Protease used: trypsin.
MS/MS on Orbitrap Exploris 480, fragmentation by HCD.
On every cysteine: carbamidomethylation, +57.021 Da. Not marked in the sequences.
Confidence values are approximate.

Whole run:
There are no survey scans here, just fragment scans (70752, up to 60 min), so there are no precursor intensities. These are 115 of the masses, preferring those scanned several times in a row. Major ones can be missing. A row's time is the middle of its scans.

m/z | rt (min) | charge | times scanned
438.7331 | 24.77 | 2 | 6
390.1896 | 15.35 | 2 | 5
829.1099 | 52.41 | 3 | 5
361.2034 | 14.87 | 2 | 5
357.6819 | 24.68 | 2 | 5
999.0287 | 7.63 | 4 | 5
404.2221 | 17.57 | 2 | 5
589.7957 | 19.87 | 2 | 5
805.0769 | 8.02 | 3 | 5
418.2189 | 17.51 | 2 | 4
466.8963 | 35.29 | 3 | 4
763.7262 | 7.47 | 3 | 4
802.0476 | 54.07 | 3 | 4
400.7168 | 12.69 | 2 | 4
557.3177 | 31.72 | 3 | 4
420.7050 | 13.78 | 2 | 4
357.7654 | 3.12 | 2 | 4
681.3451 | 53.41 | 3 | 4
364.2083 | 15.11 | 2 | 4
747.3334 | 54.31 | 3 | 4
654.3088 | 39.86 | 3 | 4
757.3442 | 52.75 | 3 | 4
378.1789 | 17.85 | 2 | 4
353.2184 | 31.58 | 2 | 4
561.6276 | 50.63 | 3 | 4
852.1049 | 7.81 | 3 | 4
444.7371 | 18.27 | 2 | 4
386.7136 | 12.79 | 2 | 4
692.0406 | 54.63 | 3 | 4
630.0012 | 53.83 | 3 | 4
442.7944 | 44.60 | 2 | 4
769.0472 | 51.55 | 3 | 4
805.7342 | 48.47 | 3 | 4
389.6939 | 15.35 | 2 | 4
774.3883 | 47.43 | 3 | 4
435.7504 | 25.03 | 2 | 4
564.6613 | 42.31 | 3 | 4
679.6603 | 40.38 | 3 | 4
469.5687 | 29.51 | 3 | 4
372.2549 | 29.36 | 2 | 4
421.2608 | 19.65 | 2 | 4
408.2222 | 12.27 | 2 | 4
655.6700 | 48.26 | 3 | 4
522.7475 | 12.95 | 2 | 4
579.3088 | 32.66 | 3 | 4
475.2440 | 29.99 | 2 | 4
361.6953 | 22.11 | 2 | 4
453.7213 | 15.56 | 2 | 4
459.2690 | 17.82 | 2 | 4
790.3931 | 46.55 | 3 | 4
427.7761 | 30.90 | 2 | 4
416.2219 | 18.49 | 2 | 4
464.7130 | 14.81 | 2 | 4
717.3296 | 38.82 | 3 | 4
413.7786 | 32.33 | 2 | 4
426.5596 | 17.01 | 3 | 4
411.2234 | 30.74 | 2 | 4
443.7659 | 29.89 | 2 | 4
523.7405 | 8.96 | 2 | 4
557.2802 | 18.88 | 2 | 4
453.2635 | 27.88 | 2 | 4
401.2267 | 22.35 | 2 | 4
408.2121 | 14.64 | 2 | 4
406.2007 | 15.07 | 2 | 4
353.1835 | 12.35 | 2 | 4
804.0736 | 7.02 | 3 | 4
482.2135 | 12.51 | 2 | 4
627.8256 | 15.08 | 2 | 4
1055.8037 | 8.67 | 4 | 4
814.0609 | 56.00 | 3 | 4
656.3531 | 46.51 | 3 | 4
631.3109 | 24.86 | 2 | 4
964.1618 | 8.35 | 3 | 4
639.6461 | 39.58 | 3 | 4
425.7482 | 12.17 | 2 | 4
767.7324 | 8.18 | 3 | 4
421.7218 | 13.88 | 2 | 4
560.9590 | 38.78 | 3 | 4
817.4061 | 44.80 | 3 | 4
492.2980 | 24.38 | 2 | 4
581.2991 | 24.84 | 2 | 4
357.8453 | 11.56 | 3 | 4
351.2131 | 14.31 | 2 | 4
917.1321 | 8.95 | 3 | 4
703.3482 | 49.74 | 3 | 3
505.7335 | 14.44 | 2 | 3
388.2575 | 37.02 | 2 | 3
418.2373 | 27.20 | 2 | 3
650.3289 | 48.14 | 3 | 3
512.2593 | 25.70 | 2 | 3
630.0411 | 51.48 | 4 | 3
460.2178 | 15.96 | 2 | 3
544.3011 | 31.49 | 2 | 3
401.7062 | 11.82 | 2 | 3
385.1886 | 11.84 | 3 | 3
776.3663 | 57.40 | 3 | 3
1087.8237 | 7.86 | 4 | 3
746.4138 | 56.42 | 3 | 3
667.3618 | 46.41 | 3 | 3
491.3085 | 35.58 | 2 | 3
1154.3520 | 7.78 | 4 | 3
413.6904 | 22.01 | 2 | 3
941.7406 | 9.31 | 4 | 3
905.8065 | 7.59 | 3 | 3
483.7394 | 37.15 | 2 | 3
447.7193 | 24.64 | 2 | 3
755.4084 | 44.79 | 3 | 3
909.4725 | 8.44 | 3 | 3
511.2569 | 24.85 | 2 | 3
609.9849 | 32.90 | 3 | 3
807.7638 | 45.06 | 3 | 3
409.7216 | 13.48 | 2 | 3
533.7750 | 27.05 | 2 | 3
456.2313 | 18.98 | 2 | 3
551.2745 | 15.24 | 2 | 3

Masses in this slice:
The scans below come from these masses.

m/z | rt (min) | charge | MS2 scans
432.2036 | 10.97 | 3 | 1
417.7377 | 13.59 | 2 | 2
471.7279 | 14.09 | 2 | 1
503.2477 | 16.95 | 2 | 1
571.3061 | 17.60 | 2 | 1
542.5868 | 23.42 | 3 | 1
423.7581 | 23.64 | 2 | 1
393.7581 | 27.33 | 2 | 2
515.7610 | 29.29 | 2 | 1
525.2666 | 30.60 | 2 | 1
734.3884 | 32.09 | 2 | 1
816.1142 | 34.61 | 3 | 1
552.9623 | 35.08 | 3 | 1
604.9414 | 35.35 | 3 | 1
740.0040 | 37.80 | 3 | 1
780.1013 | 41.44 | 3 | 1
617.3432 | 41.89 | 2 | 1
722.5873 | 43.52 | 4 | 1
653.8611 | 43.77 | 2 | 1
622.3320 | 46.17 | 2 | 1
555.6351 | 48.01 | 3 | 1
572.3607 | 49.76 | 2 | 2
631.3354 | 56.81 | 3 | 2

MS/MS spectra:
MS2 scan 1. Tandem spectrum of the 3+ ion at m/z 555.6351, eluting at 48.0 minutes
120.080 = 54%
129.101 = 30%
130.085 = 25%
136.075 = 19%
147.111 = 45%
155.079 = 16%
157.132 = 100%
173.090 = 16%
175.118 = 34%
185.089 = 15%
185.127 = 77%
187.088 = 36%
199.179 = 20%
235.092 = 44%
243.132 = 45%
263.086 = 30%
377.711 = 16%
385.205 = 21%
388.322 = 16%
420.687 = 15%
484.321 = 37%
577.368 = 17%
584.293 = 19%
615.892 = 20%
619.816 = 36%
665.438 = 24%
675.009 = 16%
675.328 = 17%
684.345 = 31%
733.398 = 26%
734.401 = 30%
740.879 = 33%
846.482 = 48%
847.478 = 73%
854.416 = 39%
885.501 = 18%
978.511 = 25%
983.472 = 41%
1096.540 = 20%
Potential peptides: unassigned

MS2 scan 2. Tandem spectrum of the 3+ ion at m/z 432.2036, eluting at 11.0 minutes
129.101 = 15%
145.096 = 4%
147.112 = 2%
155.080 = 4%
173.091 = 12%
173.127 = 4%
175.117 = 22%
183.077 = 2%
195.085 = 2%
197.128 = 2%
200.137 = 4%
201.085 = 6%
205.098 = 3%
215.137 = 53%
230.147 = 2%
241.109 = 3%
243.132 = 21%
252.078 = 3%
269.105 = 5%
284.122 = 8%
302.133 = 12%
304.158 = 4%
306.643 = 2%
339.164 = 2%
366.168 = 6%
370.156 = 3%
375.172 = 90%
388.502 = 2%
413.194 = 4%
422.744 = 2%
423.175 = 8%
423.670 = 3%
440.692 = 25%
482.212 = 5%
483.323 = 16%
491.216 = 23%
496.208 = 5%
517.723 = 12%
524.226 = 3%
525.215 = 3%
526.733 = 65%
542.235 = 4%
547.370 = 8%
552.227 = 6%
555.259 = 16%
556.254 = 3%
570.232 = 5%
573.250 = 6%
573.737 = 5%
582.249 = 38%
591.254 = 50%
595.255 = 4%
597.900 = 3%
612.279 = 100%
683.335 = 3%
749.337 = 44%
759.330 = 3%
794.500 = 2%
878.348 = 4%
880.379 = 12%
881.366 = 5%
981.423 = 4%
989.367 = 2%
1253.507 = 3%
Potential peptides: {"IEATMHGGGHER": "70%", "LEATMHGGGHER": "25%"}
Mass alone cannot separate the I and L versions.
Matched peaks under the best match: 145.096: int AT-28 | 155.080: int AT-18 | 173.091: int AT | 175.117: y1 | 183.077: int EA-18 | 195.085: int HG | 201.085: int EA | 215.137: a2 | 241.109: y4-17^2+ | 243.132: b2 | 269.105: int MH | 284.122: int EAT-18 | 302.133: int EAT | 304.158: y2 | 306.643: y6^2+ | 366.168: y7-18^2+ | 375.172: y7^2+ | 440.692: y8^2+ | 482.212: y9-18^2+ | 491.216: y9^2+ | 517.723: y10-18^2+ | 526.733: y10^2+ | 555.259: y5 | 582.249: y11-18^2+ | 591.254: y11^2+ | 595.255: y6-17 | 612.279: y6 | 749.337: y7 | 880.379: y8 | 981.423: y9

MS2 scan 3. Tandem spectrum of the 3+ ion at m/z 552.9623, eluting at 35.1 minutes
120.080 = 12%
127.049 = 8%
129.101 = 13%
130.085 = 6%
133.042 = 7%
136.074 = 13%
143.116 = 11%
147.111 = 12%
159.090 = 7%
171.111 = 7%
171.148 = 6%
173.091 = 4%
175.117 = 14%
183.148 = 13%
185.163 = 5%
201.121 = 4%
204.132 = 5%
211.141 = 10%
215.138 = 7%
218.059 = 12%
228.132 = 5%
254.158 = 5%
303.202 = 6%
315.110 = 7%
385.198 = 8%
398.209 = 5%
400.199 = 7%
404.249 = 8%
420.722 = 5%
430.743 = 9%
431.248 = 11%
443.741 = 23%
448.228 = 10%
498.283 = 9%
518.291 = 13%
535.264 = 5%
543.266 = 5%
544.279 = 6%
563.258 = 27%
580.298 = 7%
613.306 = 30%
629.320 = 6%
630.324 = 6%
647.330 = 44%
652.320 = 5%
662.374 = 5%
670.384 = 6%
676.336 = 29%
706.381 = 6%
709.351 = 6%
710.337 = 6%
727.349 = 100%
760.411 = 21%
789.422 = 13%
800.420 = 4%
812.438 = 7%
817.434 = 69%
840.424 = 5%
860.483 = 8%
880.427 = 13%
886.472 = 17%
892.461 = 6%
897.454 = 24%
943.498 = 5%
Potential peptides: {"RPMLDNLGLENTGVK": "99%"}
Matched peaks: 129.101: y1-18 | 130.085: y1-17 | 143.116: int LG-28 | 147.111: y1 | 171.111: int LG | 228.132: int NL | 254.158: b2 | 303.202: y3 | 385.198: b3 | 404.249: y4 | 420.722: b7^2+ | 498.283: b4 | 518.291: y5 | 580.298: y11^2+ | 613.306: b5 | 629.320: y6-18 | 647.330: y6 | 709.351: b6-18 | 727.349: b6 | 760.411: y7 | 800.420: y8-17 | 812.438: a7 | 817.434: y8 | 840.424: b7 | 880.427: b8-17 | 897.454: b8

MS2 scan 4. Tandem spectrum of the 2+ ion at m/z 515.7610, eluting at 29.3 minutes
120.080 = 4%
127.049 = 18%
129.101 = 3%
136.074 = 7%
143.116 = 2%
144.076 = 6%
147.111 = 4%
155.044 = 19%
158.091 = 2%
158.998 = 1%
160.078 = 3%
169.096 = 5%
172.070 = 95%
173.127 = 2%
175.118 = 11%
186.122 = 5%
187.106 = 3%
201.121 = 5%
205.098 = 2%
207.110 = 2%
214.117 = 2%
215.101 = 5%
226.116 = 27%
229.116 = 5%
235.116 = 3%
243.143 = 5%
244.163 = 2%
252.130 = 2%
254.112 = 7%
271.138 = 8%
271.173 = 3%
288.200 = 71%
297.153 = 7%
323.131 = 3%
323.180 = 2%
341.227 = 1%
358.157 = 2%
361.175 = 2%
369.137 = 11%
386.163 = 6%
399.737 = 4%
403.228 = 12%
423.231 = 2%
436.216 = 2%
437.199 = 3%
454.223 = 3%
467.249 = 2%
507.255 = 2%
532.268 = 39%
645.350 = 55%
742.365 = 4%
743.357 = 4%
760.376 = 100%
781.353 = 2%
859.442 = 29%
Potential peptides: {"GNVDIEDLR": "99%"}
Matched peaks: 144.076: a2 | 155.044: b2-17 | 158.091: y1-17 | 172.070: b2 | 175.118: y1 | 186.122: int NV-28 | 187.106: int VD-28 | 201.121: int DI-28 | 214.117: int NV | 215.101: int VD | 229.116: int DI | 243.143: a3 | 254.112: b3-17 | 271.138: b3 | 271.173: y2-17 | 288.200: y2 | 323.180: y5^2+ | 358.157: int DIE | 369.137: b4-17 | 386.163: b4 | 403.228: y3 | 532.268: y4 | 645.350: y5 | 742.365: y6-18 | 743.357: y6-17 | 760.376: y6 | 859.442: y7

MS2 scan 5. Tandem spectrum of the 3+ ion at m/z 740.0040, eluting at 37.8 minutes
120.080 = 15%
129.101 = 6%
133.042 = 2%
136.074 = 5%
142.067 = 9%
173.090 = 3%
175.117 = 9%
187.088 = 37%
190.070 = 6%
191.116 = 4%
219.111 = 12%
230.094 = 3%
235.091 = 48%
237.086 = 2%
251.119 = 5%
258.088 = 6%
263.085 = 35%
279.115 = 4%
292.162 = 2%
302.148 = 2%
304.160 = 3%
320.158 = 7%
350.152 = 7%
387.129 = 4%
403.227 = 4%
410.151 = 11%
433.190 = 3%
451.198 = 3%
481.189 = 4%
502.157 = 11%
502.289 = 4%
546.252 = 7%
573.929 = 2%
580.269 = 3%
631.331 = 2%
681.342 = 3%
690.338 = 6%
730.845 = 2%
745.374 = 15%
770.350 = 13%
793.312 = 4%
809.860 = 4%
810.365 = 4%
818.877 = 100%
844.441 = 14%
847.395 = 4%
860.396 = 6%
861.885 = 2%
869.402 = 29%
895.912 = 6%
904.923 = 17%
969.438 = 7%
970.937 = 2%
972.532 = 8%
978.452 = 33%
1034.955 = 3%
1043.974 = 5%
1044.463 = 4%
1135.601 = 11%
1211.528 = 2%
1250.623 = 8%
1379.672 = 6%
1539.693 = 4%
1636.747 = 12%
Potential peptides: {"MMFATPCEEYKVNDVVER": "99%"}
Matched peaks: 120.080: imm F | 133.042: imm C(cam) | 136.074: imm Y | 173.090: int AT | 175.117: y1 | 191.116: int FA-28 | 219.111: int FA | 230.094: int PC-28 | 235.091: a2 | 251.119: int MF-28 | 258.088: int PC | 263.085: b2 | 279.115: int MF | 292.162: int YK | 302.148: int FAT-18 | 304.160: y2 | 320.158: int FAT | 350.152: int MFA | 387.129: int PCE | 403.227: y3 | 410.151: b3 | 451.198: int MFAT | 481.189: b4 | 502.289: y4 | 690.338: y11^2+ | 770.350: y12^2+ | 810.365: y13-17^2+ | 818.877: y13^2+ | 860.396: y14-18^2+ | 869.402: y14^2+ | 895.912: y15-18^2+ | 904.923: y15^2+ | 969.438: y16-18^2+ | 978.452: y16^2+ | 1043.974: y17^2+ | 1250.623: y10 | 1379.672: y11 | 1539.693: y12 | 1636.747: y13

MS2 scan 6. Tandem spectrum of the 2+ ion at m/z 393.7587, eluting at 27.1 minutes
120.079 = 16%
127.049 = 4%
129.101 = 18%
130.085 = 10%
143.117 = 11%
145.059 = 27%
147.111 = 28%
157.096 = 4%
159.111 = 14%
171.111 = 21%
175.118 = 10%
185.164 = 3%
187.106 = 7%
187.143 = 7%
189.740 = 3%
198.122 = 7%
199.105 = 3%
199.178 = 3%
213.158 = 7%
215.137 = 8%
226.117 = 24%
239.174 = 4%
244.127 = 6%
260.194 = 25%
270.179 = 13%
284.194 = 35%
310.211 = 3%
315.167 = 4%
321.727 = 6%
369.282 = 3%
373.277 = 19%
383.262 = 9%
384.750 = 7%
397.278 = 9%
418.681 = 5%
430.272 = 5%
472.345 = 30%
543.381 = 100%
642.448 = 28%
Potential peptides: {"GSVAVLIK": "99%"}
Matched peaks: 127.049: b2-18 | 129.101: y1-18 | 130.085: y1-17 | 143.117: int VA-28 | 145.059: b2 | 147.111: y1 | 159.111: int SV-28 | 171.111: int VA | 185.164: int VL-28 | 187.106: int SV | 213.158: int VL | 226.117: b3-18 | 244.127: b3 | 260.194: y2 | 270.179: int VAV | 284.194: int AVL | 315.167: b4 | 321.727: y6^2+ | 373.277: y3 | 383.262: int VAVL | 384.750: precursor-18^2+ | 397.278: int AVLI | 472.345: y4 | 543.381: y5 | 642.448: y6

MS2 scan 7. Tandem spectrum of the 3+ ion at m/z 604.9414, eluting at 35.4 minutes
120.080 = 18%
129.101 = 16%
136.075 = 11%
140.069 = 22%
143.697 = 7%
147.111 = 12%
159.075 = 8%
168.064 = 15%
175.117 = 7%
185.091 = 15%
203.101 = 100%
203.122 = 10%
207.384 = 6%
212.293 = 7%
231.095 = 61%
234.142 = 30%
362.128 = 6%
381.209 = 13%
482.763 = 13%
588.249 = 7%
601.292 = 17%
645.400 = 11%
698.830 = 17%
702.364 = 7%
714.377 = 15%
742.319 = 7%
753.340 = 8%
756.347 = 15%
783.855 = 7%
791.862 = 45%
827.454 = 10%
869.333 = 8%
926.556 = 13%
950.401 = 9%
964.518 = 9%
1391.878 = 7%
Potential peptides: {"TEADNTGCHLIGYFSK": "90%"}
Matched peaks: 120.080: imm F | 129.101: y1-18 | 136.075: imm Y | 147.111: y1 | 159.075: int TG | 203.101: a2 | 231.095: b2 | 234.142: y2 | 381.209: y3 | 482.763: y8^2+ | 601.292: y5 | 698.830: y12^2+ | 714.377: y6 | 756.347: y13^2+ | 791.862: y14^2+ | 827.454: y7 | 964.518: y8

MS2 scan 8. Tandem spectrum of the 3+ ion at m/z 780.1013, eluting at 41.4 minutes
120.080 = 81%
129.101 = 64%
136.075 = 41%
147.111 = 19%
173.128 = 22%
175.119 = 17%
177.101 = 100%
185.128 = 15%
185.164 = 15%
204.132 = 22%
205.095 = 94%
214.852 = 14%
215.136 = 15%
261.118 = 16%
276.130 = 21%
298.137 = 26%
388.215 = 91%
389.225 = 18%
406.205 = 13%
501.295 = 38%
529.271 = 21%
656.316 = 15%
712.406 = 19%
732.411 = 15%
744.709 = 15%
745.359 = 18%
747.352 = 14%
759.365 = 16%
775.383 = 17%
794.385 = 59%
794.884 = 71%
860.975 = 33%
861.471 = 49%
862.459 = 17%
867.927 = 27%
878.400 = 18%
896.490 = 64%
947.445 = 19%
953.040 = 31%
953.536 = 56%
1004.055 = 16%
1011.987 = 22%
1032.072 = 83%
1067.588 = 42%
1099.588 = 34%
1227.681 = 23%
Potential peptides: {"GFAGTLASGIVHKGDEVVVLPSGK": "90%"}
Matched peaks: 120.080: imm F | 129.101: y1-18 | 147.111: y1 | 177.101: a2 | 185.128: int LA | 204.132: y2 | 205.095: b2 | 215.136: int TL | 276.130: b3 | 388.215: y4 | 501.295: y5 | 529.271: b6-18 | 732.411: y14^2+ | 860.975: y17^2+ | 861.471: y17^2+ isotope | 896.490: y18^2+ | 953.040: y19^2+ | 953.536: y19^2+ isotope | 1032.072: y21^2+ | 1067.588: y22^2+ | 1099.588: y11 | 1227.681: y12

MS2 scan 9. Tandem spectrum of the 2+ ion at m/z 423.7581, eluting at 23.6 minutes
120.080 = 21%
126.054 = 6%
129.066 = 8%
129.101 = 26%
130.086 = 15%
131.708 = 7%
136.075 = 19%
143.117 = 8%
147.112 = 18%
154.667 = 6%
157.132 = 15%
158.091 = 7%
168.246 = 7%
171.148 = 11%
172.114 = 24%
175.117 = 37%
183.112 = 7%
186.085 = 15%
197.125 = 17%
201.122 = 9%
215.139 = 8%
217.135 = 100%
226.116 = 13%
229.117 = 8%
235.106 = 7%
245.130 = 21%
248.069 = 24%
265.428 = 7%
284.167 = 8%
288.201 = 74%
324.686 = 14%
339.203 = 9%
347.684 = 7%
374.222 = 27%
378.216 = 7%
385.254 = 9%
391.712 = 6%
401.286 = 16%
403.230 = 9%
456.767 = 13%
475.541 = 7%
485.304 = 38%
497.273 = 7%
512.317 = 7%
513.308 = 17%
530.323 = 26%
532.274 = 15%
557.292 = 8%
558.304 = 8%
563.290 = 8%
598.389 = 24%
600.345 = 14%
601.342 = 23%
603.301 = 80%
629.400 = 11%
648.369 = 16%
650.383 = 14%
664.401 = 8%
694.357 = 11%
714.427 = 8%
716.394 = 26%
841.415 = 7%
Potential peptides: no reliable match

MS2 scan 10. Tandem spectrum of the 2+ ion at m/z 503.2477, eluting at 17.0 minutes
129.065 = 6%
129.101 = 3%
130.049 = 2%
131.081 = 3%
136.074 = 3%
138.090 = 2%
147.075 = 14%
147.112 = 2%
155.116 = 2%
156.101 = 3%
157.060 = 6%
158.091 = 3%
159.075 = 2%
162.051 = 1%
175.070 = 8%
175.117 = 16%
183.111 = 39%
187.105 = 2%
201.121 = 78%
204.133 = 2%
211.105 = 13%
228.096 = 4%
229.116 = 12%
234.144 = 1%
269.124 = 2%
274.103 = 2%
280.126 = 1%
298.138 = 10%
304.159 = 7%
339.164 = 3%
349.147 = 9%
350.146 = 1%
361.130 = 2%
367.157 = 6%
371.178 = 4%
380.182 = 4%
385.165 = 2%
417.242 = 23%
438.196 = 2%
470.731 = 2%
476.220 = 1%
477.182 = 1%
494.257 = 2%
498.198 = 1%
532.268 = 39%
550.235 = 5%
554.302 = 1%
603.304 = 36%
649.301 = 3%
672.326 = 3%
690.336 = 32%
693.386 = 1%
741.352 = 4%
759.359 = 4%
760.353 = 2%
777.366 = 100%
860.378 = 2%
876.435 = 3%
Potential peptides: {"EVSSADLER": "99%"}
Matched peaks: 131.081: int SA-28 | 147.075: int SS-28 | 157.060: int SS-18 | 158.091: y1-17 | 159.075: int SA | 175.070: int SS | 175.117: y1 | 187.105: int VS | 201.121: a2 | 211.105: b2-18 | 229.116: b2 | 274.103: int SAD | 298.138: b3-18 | 304.159: y2 | 361.130: int SSAD | 380.182: y7-18^2+ | 385.165: b4-18 | 417.242: y3 | 532.268: y4 | 603.304: y5 | 672.326: y6-18 | 690.336: y6 | 759.359: y7-18 | 777.366: y7 | 876.435: y8

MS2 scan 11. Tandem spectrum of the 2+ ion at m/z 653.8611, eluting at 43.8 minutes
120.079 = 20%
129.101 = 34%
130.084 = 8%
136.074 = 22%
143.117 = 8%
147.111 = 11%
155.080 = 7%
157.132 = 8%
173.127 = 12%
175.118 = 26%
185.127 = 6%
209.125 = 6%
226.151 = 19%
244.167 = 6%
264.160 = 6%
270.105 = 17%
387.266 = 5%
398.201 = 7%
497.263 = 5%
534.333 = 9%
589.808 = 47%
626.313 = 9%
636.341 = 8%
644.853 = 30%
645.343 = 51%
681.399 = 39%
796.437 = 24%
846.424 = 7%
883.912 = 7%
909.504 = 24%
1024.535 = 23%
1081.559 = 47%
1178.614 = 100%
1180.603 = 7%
Potential peptides: {"KPGDIDFFIVR": "99%"}
Matched peaks: 120.079: imm F | 155.080: int PG | 175.118: y1 | 209.125: b2-17 | 226.151: b2 | 270.105: int PGD | 387.266: y3 | 398.201: b4 | 534.333: y4 | 589.808: y10^2+ | 626.313: b6 | 644.853: precursor-18^2+ | 645.343: precursor-17^2+ | 681.399: y5 | 796.437: y6 | 909.504: y7 | 1024.535: y8 | 1081.559: y9 | 1178.614: y10

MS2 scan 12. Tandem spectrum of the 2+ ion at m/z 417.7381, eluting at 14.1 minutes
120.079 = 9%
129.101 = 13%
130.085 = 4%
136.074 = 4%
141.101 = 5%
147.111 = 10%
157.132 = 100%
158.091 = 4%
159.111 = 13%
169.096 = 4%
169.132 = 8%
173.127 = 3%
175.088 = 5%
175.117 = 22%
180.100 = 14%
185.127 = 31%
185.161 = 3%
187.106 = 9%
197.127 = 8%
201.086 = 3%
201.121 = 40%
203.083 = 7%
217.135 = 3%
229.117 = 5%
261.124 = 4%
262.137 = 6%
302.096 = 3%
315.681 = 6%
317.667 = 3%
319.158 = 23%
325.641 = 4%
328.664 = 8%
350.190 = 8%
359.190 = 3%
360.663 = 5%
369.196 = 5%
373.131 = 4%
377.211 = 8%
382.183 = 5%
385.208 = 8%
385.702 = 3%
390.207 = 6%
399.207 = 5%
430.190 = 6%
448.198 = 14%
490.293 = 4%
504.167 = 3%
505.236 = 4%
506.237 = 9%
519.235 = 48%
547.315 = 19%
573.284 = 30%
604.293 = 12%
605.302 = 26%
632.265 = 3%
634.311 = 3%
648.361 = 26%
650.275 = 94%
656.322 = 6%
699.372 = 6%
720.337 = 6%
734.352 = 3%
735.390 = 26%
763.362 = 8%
Potential peptides: {"VSTGLTTR": "99%"}
Matched peaks: 158.091: y1-17 | 159.111: a2 | 169.096: b2-18 | 175.117: y1 | 187.106: b2 | 315.681: y6-18^2+ | 377.211: y3 | 490.293: y4 | 547.315: y5 | 648.361: y6 | 735.390: y7

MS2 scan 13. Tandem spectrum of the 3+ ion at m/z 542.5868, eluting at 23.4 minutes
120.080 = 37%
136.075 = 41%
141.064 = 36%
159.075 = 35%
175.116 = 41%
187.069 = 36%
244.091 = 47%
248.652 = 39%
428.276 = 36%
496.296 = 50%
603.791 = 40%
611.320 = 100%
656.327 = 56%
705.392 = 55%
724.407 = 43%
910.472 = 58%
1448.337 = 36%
Potential peptides: {"GGEGTQDAGEIDAHLR": "90%"}
Matched peaks: 141.064: int GT-18 | 159.075: int GT | 175.116: y1 | 187.069: int GE | 244.091: b3 | 248.652: y4^2+ | 496.296: y4 | 603.791: y11-18^2+ | 611.320: y5 | 724.407: y6 | 910.472: y8

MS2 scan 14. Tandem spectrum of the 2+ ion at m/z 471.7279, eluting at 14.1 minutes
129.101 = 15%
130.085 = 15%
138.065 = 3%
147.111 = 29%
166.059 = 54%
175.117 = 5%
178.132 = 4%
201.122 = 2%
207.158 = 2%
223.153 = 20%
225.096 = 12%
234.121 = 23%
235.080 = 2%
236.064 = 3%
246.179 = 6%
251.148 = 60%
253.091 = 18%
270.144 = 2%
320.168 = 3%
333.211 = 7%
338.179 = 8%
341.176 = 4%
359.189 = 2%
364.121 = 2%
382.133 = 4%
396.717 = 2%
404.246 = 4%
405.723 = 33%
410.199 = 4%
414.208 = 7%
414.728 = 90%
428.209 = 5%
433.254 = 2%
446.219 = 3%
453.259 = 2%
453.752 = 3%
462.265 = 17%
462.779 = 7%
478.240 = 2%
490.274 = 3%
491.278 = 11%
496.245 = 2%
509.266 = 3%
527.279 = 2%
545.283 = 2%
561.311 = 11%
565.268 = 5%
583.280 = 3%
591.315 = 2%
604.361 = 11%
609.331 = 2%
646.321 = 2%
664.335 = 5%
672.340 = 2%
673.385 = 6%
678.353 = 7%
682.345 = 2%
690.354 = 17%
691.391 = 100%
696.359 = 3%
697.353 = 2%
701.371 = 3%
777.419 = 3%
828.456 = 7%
Potential peptides: {"DHEAMLAR": "90%"}
Matched peaks: 175.117: y1 | 225.096: a2 | 235.080: b2-18 | 253.091: b2 | 364.121: b3-18 | 382.133: b3 | 414.208: y7^2+ | 490.274: y4 | 561.311: y5 | 672.340: y6-18 | 690.354: y6
Another precursor seems to contribute: IHSLSASVK, charge 2, m/z 471.27; its peaks: 147.111: y1 | 246.179: y2 | 251.148: b2 | 333.211: y3 | 338.179: b3 | 404.246: y4 | 491.278: y5 | 604.361: y6 | 609.331: b6 | 691.391: y7 | 696.359: b7

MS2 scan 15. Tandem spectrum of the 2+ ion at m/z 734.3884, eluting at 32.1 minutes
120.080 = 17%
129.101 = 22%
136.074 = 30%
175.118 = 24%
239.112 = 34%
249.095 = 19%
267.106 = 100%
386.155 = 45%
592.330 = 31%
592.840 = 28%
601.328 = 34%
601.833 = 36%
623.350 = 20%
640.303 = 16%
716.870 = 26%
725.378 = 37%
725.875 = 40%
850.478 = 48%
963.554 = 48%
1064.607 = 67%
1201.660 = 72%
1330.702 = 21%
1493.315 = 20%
Potential peptides: {"HEHTLNLTALYR": "99%"}
Matched peaks: 136.074: imm Y | 175.118: y1 | 239.112: a2 | 249.095: b2-18 | 267.106: b2 | 386.155: b3-18 | 592.330: y10-18^2+ | 601.328: y10^2+ | 601.833: y10^2+ isotope | 623.350: y5 | 725.378: precursor-18^2+ | 725.875: precursor-17^2+ | 850.478: y7 | 963.554: y8 | 1064.607: y9 | 1201.660: y10 | 1330.702: y11

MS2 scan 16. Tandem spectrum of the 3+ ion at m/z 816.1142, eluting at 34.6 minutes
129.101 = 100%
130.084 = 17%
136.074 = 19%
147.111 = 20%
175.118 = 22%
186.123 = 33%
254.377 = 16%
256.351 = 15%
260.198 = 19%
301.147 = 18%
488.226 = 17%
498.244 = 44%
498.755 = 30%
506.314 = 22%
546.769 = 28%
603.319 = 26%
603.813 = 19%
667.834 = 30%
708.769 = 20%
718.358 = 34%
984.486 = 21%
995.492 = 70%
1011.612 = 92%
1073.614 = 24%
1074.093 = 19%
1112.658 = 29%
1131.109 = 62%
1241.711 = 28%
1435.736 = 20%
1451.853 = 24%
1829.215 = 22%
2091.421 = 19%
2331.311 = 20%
Potential peptides: {"GKDESRPPQPIETPVTNNIILK": "90%"}
Matched peaks: 129.101: y1-18 | 130.084: y1-17 | 147.111: y1 | 186.123: b2 | 260.198: y2 | 301.147: b3 | 498.244: b9^2+ | 506.314: y9^2+ | 546.769: b10^2+ | 603.319: b11^2+ | 667.834: b12^2+ | 718.358: b13^2+ | 995.492: b9 | 1011.612: y9 | 1073.614: y19^2+ | 1112.658: y10 | 1131.109: y20^2+ | 1241.711: y11 | 1435.736: b13 | 1451.853: y13

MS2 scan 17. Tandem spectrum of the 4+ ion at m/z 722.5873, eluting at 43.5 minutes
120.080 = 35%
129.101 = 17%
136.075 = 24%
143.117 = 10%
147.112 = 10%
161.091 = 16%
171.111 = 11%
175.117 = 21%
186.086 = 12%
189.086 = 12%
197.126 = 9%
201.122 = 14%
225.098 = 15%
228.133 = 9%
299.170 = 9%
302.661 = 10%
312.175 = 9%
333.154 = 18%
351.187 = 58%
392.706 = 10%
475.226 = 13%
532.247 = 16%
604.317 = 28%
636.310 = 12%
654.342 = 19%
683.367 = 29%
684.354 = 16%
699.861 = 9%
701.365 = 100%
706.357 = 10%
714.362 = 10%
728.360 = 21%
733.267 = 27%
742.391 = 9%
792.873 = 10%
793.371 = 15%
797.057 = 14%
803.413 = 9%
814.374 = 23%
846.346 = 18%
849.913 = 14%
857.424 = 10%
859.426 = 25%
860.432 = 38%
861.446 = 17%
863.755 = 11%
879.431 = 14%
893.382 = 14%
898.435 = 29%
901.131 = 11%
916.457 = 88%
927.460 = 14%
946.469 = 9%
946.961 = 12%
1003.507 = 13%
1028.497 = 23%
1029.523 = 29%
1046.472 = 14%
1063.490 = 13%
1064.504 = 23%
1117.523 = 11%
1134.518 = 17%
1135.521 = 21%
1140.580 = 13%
Potential peptides: {"SHYCGQLNETLEGQEITLCGWVHR": "99%"}
Matched peaks: 136.075: imm Y | 175.117: y1 | 225.098: b2 | 299.170: y4^2+ | 312.175: y2 | 654.342: y5 | 699.861: y11^2+ | 728.360: y12^2+ | 733.267: b6 | 792.873: y13^2+ | 793.371: y13^2+ isotope | 814.374: y6 | 846.346: b7 | 927.460: y7 | 1028.497: y8
Another precursor seems to contribute: FGQAATMEGIGAIGGTPPAFNR, charge 3, m/z 721.70; its peaks: 333.154: b3 | 475.226: b5 | 604.317: y5 | 701.365: y6 | 893.382: b9 | 916.457: y9 | 1134.518: b12

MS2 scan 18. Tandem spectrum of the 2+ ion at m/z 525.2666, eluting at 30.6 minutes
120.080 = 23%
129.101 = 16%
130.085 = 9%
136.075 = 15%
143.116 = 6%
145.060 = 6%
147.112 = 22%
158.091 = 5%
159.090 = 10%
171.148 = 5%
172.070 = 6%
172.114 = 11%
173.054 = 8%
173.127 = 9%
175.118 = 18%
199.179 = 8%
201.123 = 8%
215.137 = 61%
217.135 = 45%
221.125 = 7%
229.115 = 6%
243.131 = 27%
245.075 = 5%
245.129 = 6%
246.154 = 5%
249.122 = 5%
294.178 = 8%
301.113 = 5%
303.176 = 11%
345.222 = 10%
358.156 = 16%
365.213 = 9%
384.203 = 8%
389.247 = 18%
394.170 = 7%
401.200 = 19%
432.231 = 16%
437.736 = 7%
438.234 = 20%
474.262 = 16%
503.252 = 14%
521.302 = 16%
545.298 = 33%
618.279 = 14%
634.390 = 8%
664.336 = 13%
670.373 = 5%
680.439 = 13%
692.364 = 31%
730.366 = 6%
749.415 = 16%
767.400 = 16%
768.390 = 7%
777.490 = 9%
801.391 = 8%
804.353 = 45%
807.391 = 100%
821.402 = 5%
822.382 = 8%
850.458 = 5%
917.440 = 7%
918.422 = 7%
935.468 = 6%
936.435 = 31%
Potential peptides: {"LEDFAEVAR": "99%"}
Matched peaks: 120.080: imm F | 158.091: y1-17 | 175.118: y1 | 201.123: int EV-28 | 215.137: a2 | 229.115: int EV | 243.131: b2 | 245.075: int ED | 246.154: y2 | 345.222: y3 | 358.156: b3 | 474.262: y4 | 545.298: y5 | 692.364: y6 | 807.391: y7 | 918.422: y8-18 | 936.435: y8

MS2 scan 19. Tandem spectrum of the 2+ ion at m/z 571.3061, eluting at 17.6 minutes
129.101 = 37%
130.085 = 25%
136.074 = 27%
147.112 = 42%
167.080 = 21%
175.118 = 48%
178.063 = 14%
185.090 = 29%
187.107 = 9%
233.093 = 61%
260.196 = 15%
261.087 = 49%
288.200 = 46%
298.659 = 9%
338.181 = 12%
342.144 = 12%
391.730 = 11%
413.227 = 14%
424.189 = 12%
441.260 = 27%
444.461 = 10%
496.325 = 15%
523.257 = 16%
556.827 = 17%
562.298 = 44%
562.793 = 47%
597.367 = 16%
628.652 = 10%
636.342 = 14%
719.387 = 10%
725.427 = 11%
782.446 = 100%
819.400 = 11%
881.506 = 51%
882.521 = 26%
Potential peptides: {"EMVGQTHVLK": "99%"}
Matched peaks: 129.101: y1-18 | 130.085: y1-17 | 147.112: y1 | 233.093: a2 | 260.196: y2 | 261.087: b2 | 338.181: int THV | 342.144: b3-18 | 391.730: y7^2+ | 424.189: int GQTH | 441.260: y8^2+ | 496.325: y4 | 562.298: precursor-18^2+ | 562.793: precursor-17^2+ | 597.367: y5 | 725.427: y6 | 782.446: y7 | 881.506: y8

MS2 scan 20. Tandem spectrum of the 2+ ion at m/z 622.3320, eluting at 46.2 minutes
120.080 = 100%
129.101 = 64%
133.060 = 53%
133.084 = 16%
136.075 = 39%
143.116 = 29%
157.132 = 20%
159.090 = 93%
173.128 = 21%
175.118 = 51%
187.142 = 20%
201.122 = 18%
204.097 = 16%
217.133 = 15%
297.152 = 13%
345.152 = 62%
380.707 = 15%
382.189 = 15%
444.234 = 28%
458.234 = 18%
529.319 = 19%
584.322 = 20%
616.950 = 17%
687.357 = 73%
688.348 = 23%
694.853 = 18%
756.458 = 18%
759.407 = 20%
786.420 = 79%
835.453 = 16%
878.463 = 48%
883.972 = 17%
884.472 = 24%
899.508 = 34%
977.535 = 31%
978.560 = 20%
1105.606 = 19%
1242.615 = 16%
Potential peptides: {"TGWLVGATPWR": "99%"}
Matched peaks: 159.090: imm W | 175.118: y1 | 345.152: b3 | 458.234: b4 | 687.357: y6 | 786.420: b8 | 899.508: y8

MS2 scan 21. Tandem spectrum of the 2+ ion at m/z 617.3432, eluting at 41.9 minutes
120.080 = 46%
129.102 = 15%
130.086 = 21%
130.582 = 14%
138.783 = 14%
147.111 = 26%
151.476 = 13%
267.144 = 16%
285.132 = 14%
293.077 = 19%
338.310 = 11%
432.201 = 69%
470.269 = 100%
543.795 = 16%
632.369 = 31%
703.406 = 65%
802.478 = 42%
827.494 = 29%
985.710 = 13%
Potential peptides: {"FFHVAPLAGFK": "99%"}
Matched peaks: 120.080: imm F | 129.102: y1-18 | 130.086: y1-17 | 147.111: y1 | 267.144: a2 | 285.132: int FH | 432.201: b3 | 470.269: y9^2+ | 632.369: y6 | 703.406: y7 | 802.478: y8

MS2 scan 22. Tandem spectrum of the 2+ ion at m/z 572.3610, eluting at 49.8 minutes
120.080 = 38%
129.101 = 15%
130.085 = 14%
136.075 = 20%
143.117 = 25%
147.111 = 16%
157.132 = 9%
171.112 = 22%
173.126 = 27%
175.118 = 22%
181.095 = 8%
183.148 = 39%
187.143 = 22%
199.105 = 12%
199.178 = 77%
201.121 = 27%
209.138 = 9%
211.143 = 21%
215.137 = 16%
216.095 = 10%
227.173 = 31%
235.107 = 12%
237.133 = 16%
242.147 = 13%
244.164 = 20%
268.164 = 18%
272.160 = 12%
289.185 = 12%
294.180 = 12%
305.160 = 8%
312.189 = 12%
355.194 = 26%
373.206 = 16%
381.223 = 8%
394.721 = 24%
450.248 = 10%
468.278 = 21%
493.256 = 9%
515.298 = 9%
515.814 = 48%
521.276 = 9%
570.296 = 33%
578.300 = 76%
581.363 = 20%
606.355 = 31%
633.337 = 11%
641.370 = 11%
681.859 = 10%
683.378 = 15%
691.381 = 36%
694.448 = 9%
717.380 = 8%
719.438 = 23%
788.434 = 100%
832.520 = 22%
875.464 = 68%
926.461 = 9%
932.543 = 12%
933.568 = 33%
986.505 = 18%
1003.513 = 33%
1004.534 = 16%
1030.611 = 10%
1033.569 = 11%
Potential peptides: {"LPTLLFAVAAK": "99%"}
Matched peaks: 120.080: imm F | 129.101: y1-18 | 130.085: y1-17 | 147.111: y1 | 183.148: a2 | 201.121: y2-17 | 211.143: b2 | 242.147: int AVA | 272.160: y3-17 | 289.185: y3 | 294.180: b3-18 | 312.189: b3 | 515.814: y10^2+ | 606.355: y6 | 719.438: y7 | 832.520: y8 | 933.568: y9 | 1030.611: y10
Another precursor seems to contribute: HVLGYLQDFLFHPK, charge 3, m/z 571.97; its peaks: 237.133: b2 | 244.164: y2 | 381.223: y3 | 570.296: b5 | 641.370: y5 | 683.378: b6 | 788.434: y6 | 926.461: b8

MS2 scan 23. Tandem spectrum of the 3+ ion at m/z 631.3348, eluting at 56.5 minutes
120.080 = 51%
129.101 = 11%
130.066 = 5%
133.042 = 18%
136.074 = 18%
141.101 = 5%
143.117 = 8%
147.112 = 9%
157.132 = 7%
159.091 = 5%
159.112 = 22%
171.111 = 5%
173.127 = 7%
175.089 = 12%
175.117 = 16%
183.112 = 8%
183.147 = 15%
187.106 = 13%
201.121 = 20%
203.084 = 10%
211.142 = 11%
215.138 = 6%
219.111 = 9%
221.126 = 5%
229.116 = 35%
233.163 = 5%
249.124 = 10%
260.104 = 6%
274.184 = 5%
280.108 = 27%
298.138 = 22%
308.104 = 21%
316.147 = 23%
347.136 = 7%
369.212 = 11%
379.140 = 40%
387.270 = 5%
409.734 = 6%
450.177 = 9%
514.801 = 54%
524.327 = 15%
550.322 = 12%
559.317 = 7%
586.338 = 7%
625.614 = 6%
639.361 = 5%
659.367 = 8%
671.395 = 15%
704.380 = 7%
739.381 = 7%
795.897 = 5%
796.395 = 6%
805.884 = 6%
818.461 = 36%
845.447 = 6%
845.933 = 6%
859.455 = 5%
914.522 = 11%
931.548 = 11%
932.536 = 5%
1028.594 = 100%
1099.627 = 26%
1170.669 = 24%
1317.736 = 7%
Potential peptides: {"LDSVCFAAPIFFHLVR": "99%"}
Matched peaks: 120.080: imm F | 133.042: imm C(cam) | 159.112: int SV-28 | 175.117: y1 | 183.147: int PI-28 | 187.106: int SV | 201.121: a2 | 211.142: int PI | 219.111: int FA | 229.116: b2 | 260.104: int VC | 274.184: y2 | 280.108: int CF-28 | 298.138: b3-18 | 308.104: int CF | 316.147: b3 | 347.136: int SVC | 379.140: int CFA | 387.270: y3 | 409.734: y6^2+ | 450.177: int CFAA | 514.801: y8^2+ | 524.327: y4 | 550.322: y9^2+ | 659.367: y11^2+ | 671.395: y5 | 739.381: y12^2+ | 818.461: y6 | 914.522: y7-17 | 931.548: y7 | 1028.594: y8 | 1099.627: y9 | 1170.669: y10 | 1317.736: y11

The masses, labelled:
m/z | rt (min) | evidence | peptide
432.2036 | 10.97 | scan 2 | IEATMHGGGHER (I or L uncertain)
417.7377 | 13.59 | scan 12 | VSTGLTTR
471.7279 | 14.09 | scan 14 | DHEAMLAR
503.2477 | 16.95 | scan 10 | EVSSADLER
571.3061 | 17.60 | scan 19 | EMVGQTHVLK
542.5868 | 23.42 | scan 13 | GGEGTQDAGEIDAHLR
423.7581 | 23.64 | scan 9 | no label
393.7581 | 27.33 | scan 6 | GSVAVLIK
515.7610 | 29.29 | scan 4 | GNVDIEDLR
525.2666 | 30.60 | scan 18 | LEDFAEVAR
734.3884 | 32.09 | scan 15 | HEHTLNLTALYR
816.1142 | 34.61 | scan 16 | GKDESRPPQPIETPVTNNIILK
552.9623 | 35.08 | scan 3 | RPMLDNLGLENTGVK
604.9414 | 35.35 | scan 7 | TEADNTGCHLIGYFSK
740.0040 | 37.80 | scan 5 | MMFATPCEEYKVNDVVER
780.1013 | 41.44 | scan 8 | GFAGTLASGIVHKGDEVVVLPSGK
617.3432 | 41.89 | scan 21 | FFHVAPLAGFK
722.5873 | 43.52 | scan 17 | SHYCGQLNETLEGQEITLCGWVHR
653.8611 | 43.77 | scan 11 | KPGDIDFFIVR
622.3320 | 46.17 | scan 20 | TGWLVGATPWR
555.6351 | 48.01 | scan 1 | no label
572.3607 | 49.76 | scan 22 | LPTLLFAVAAK
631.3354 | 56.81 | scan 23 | LDSVCFAAPIFFHLVR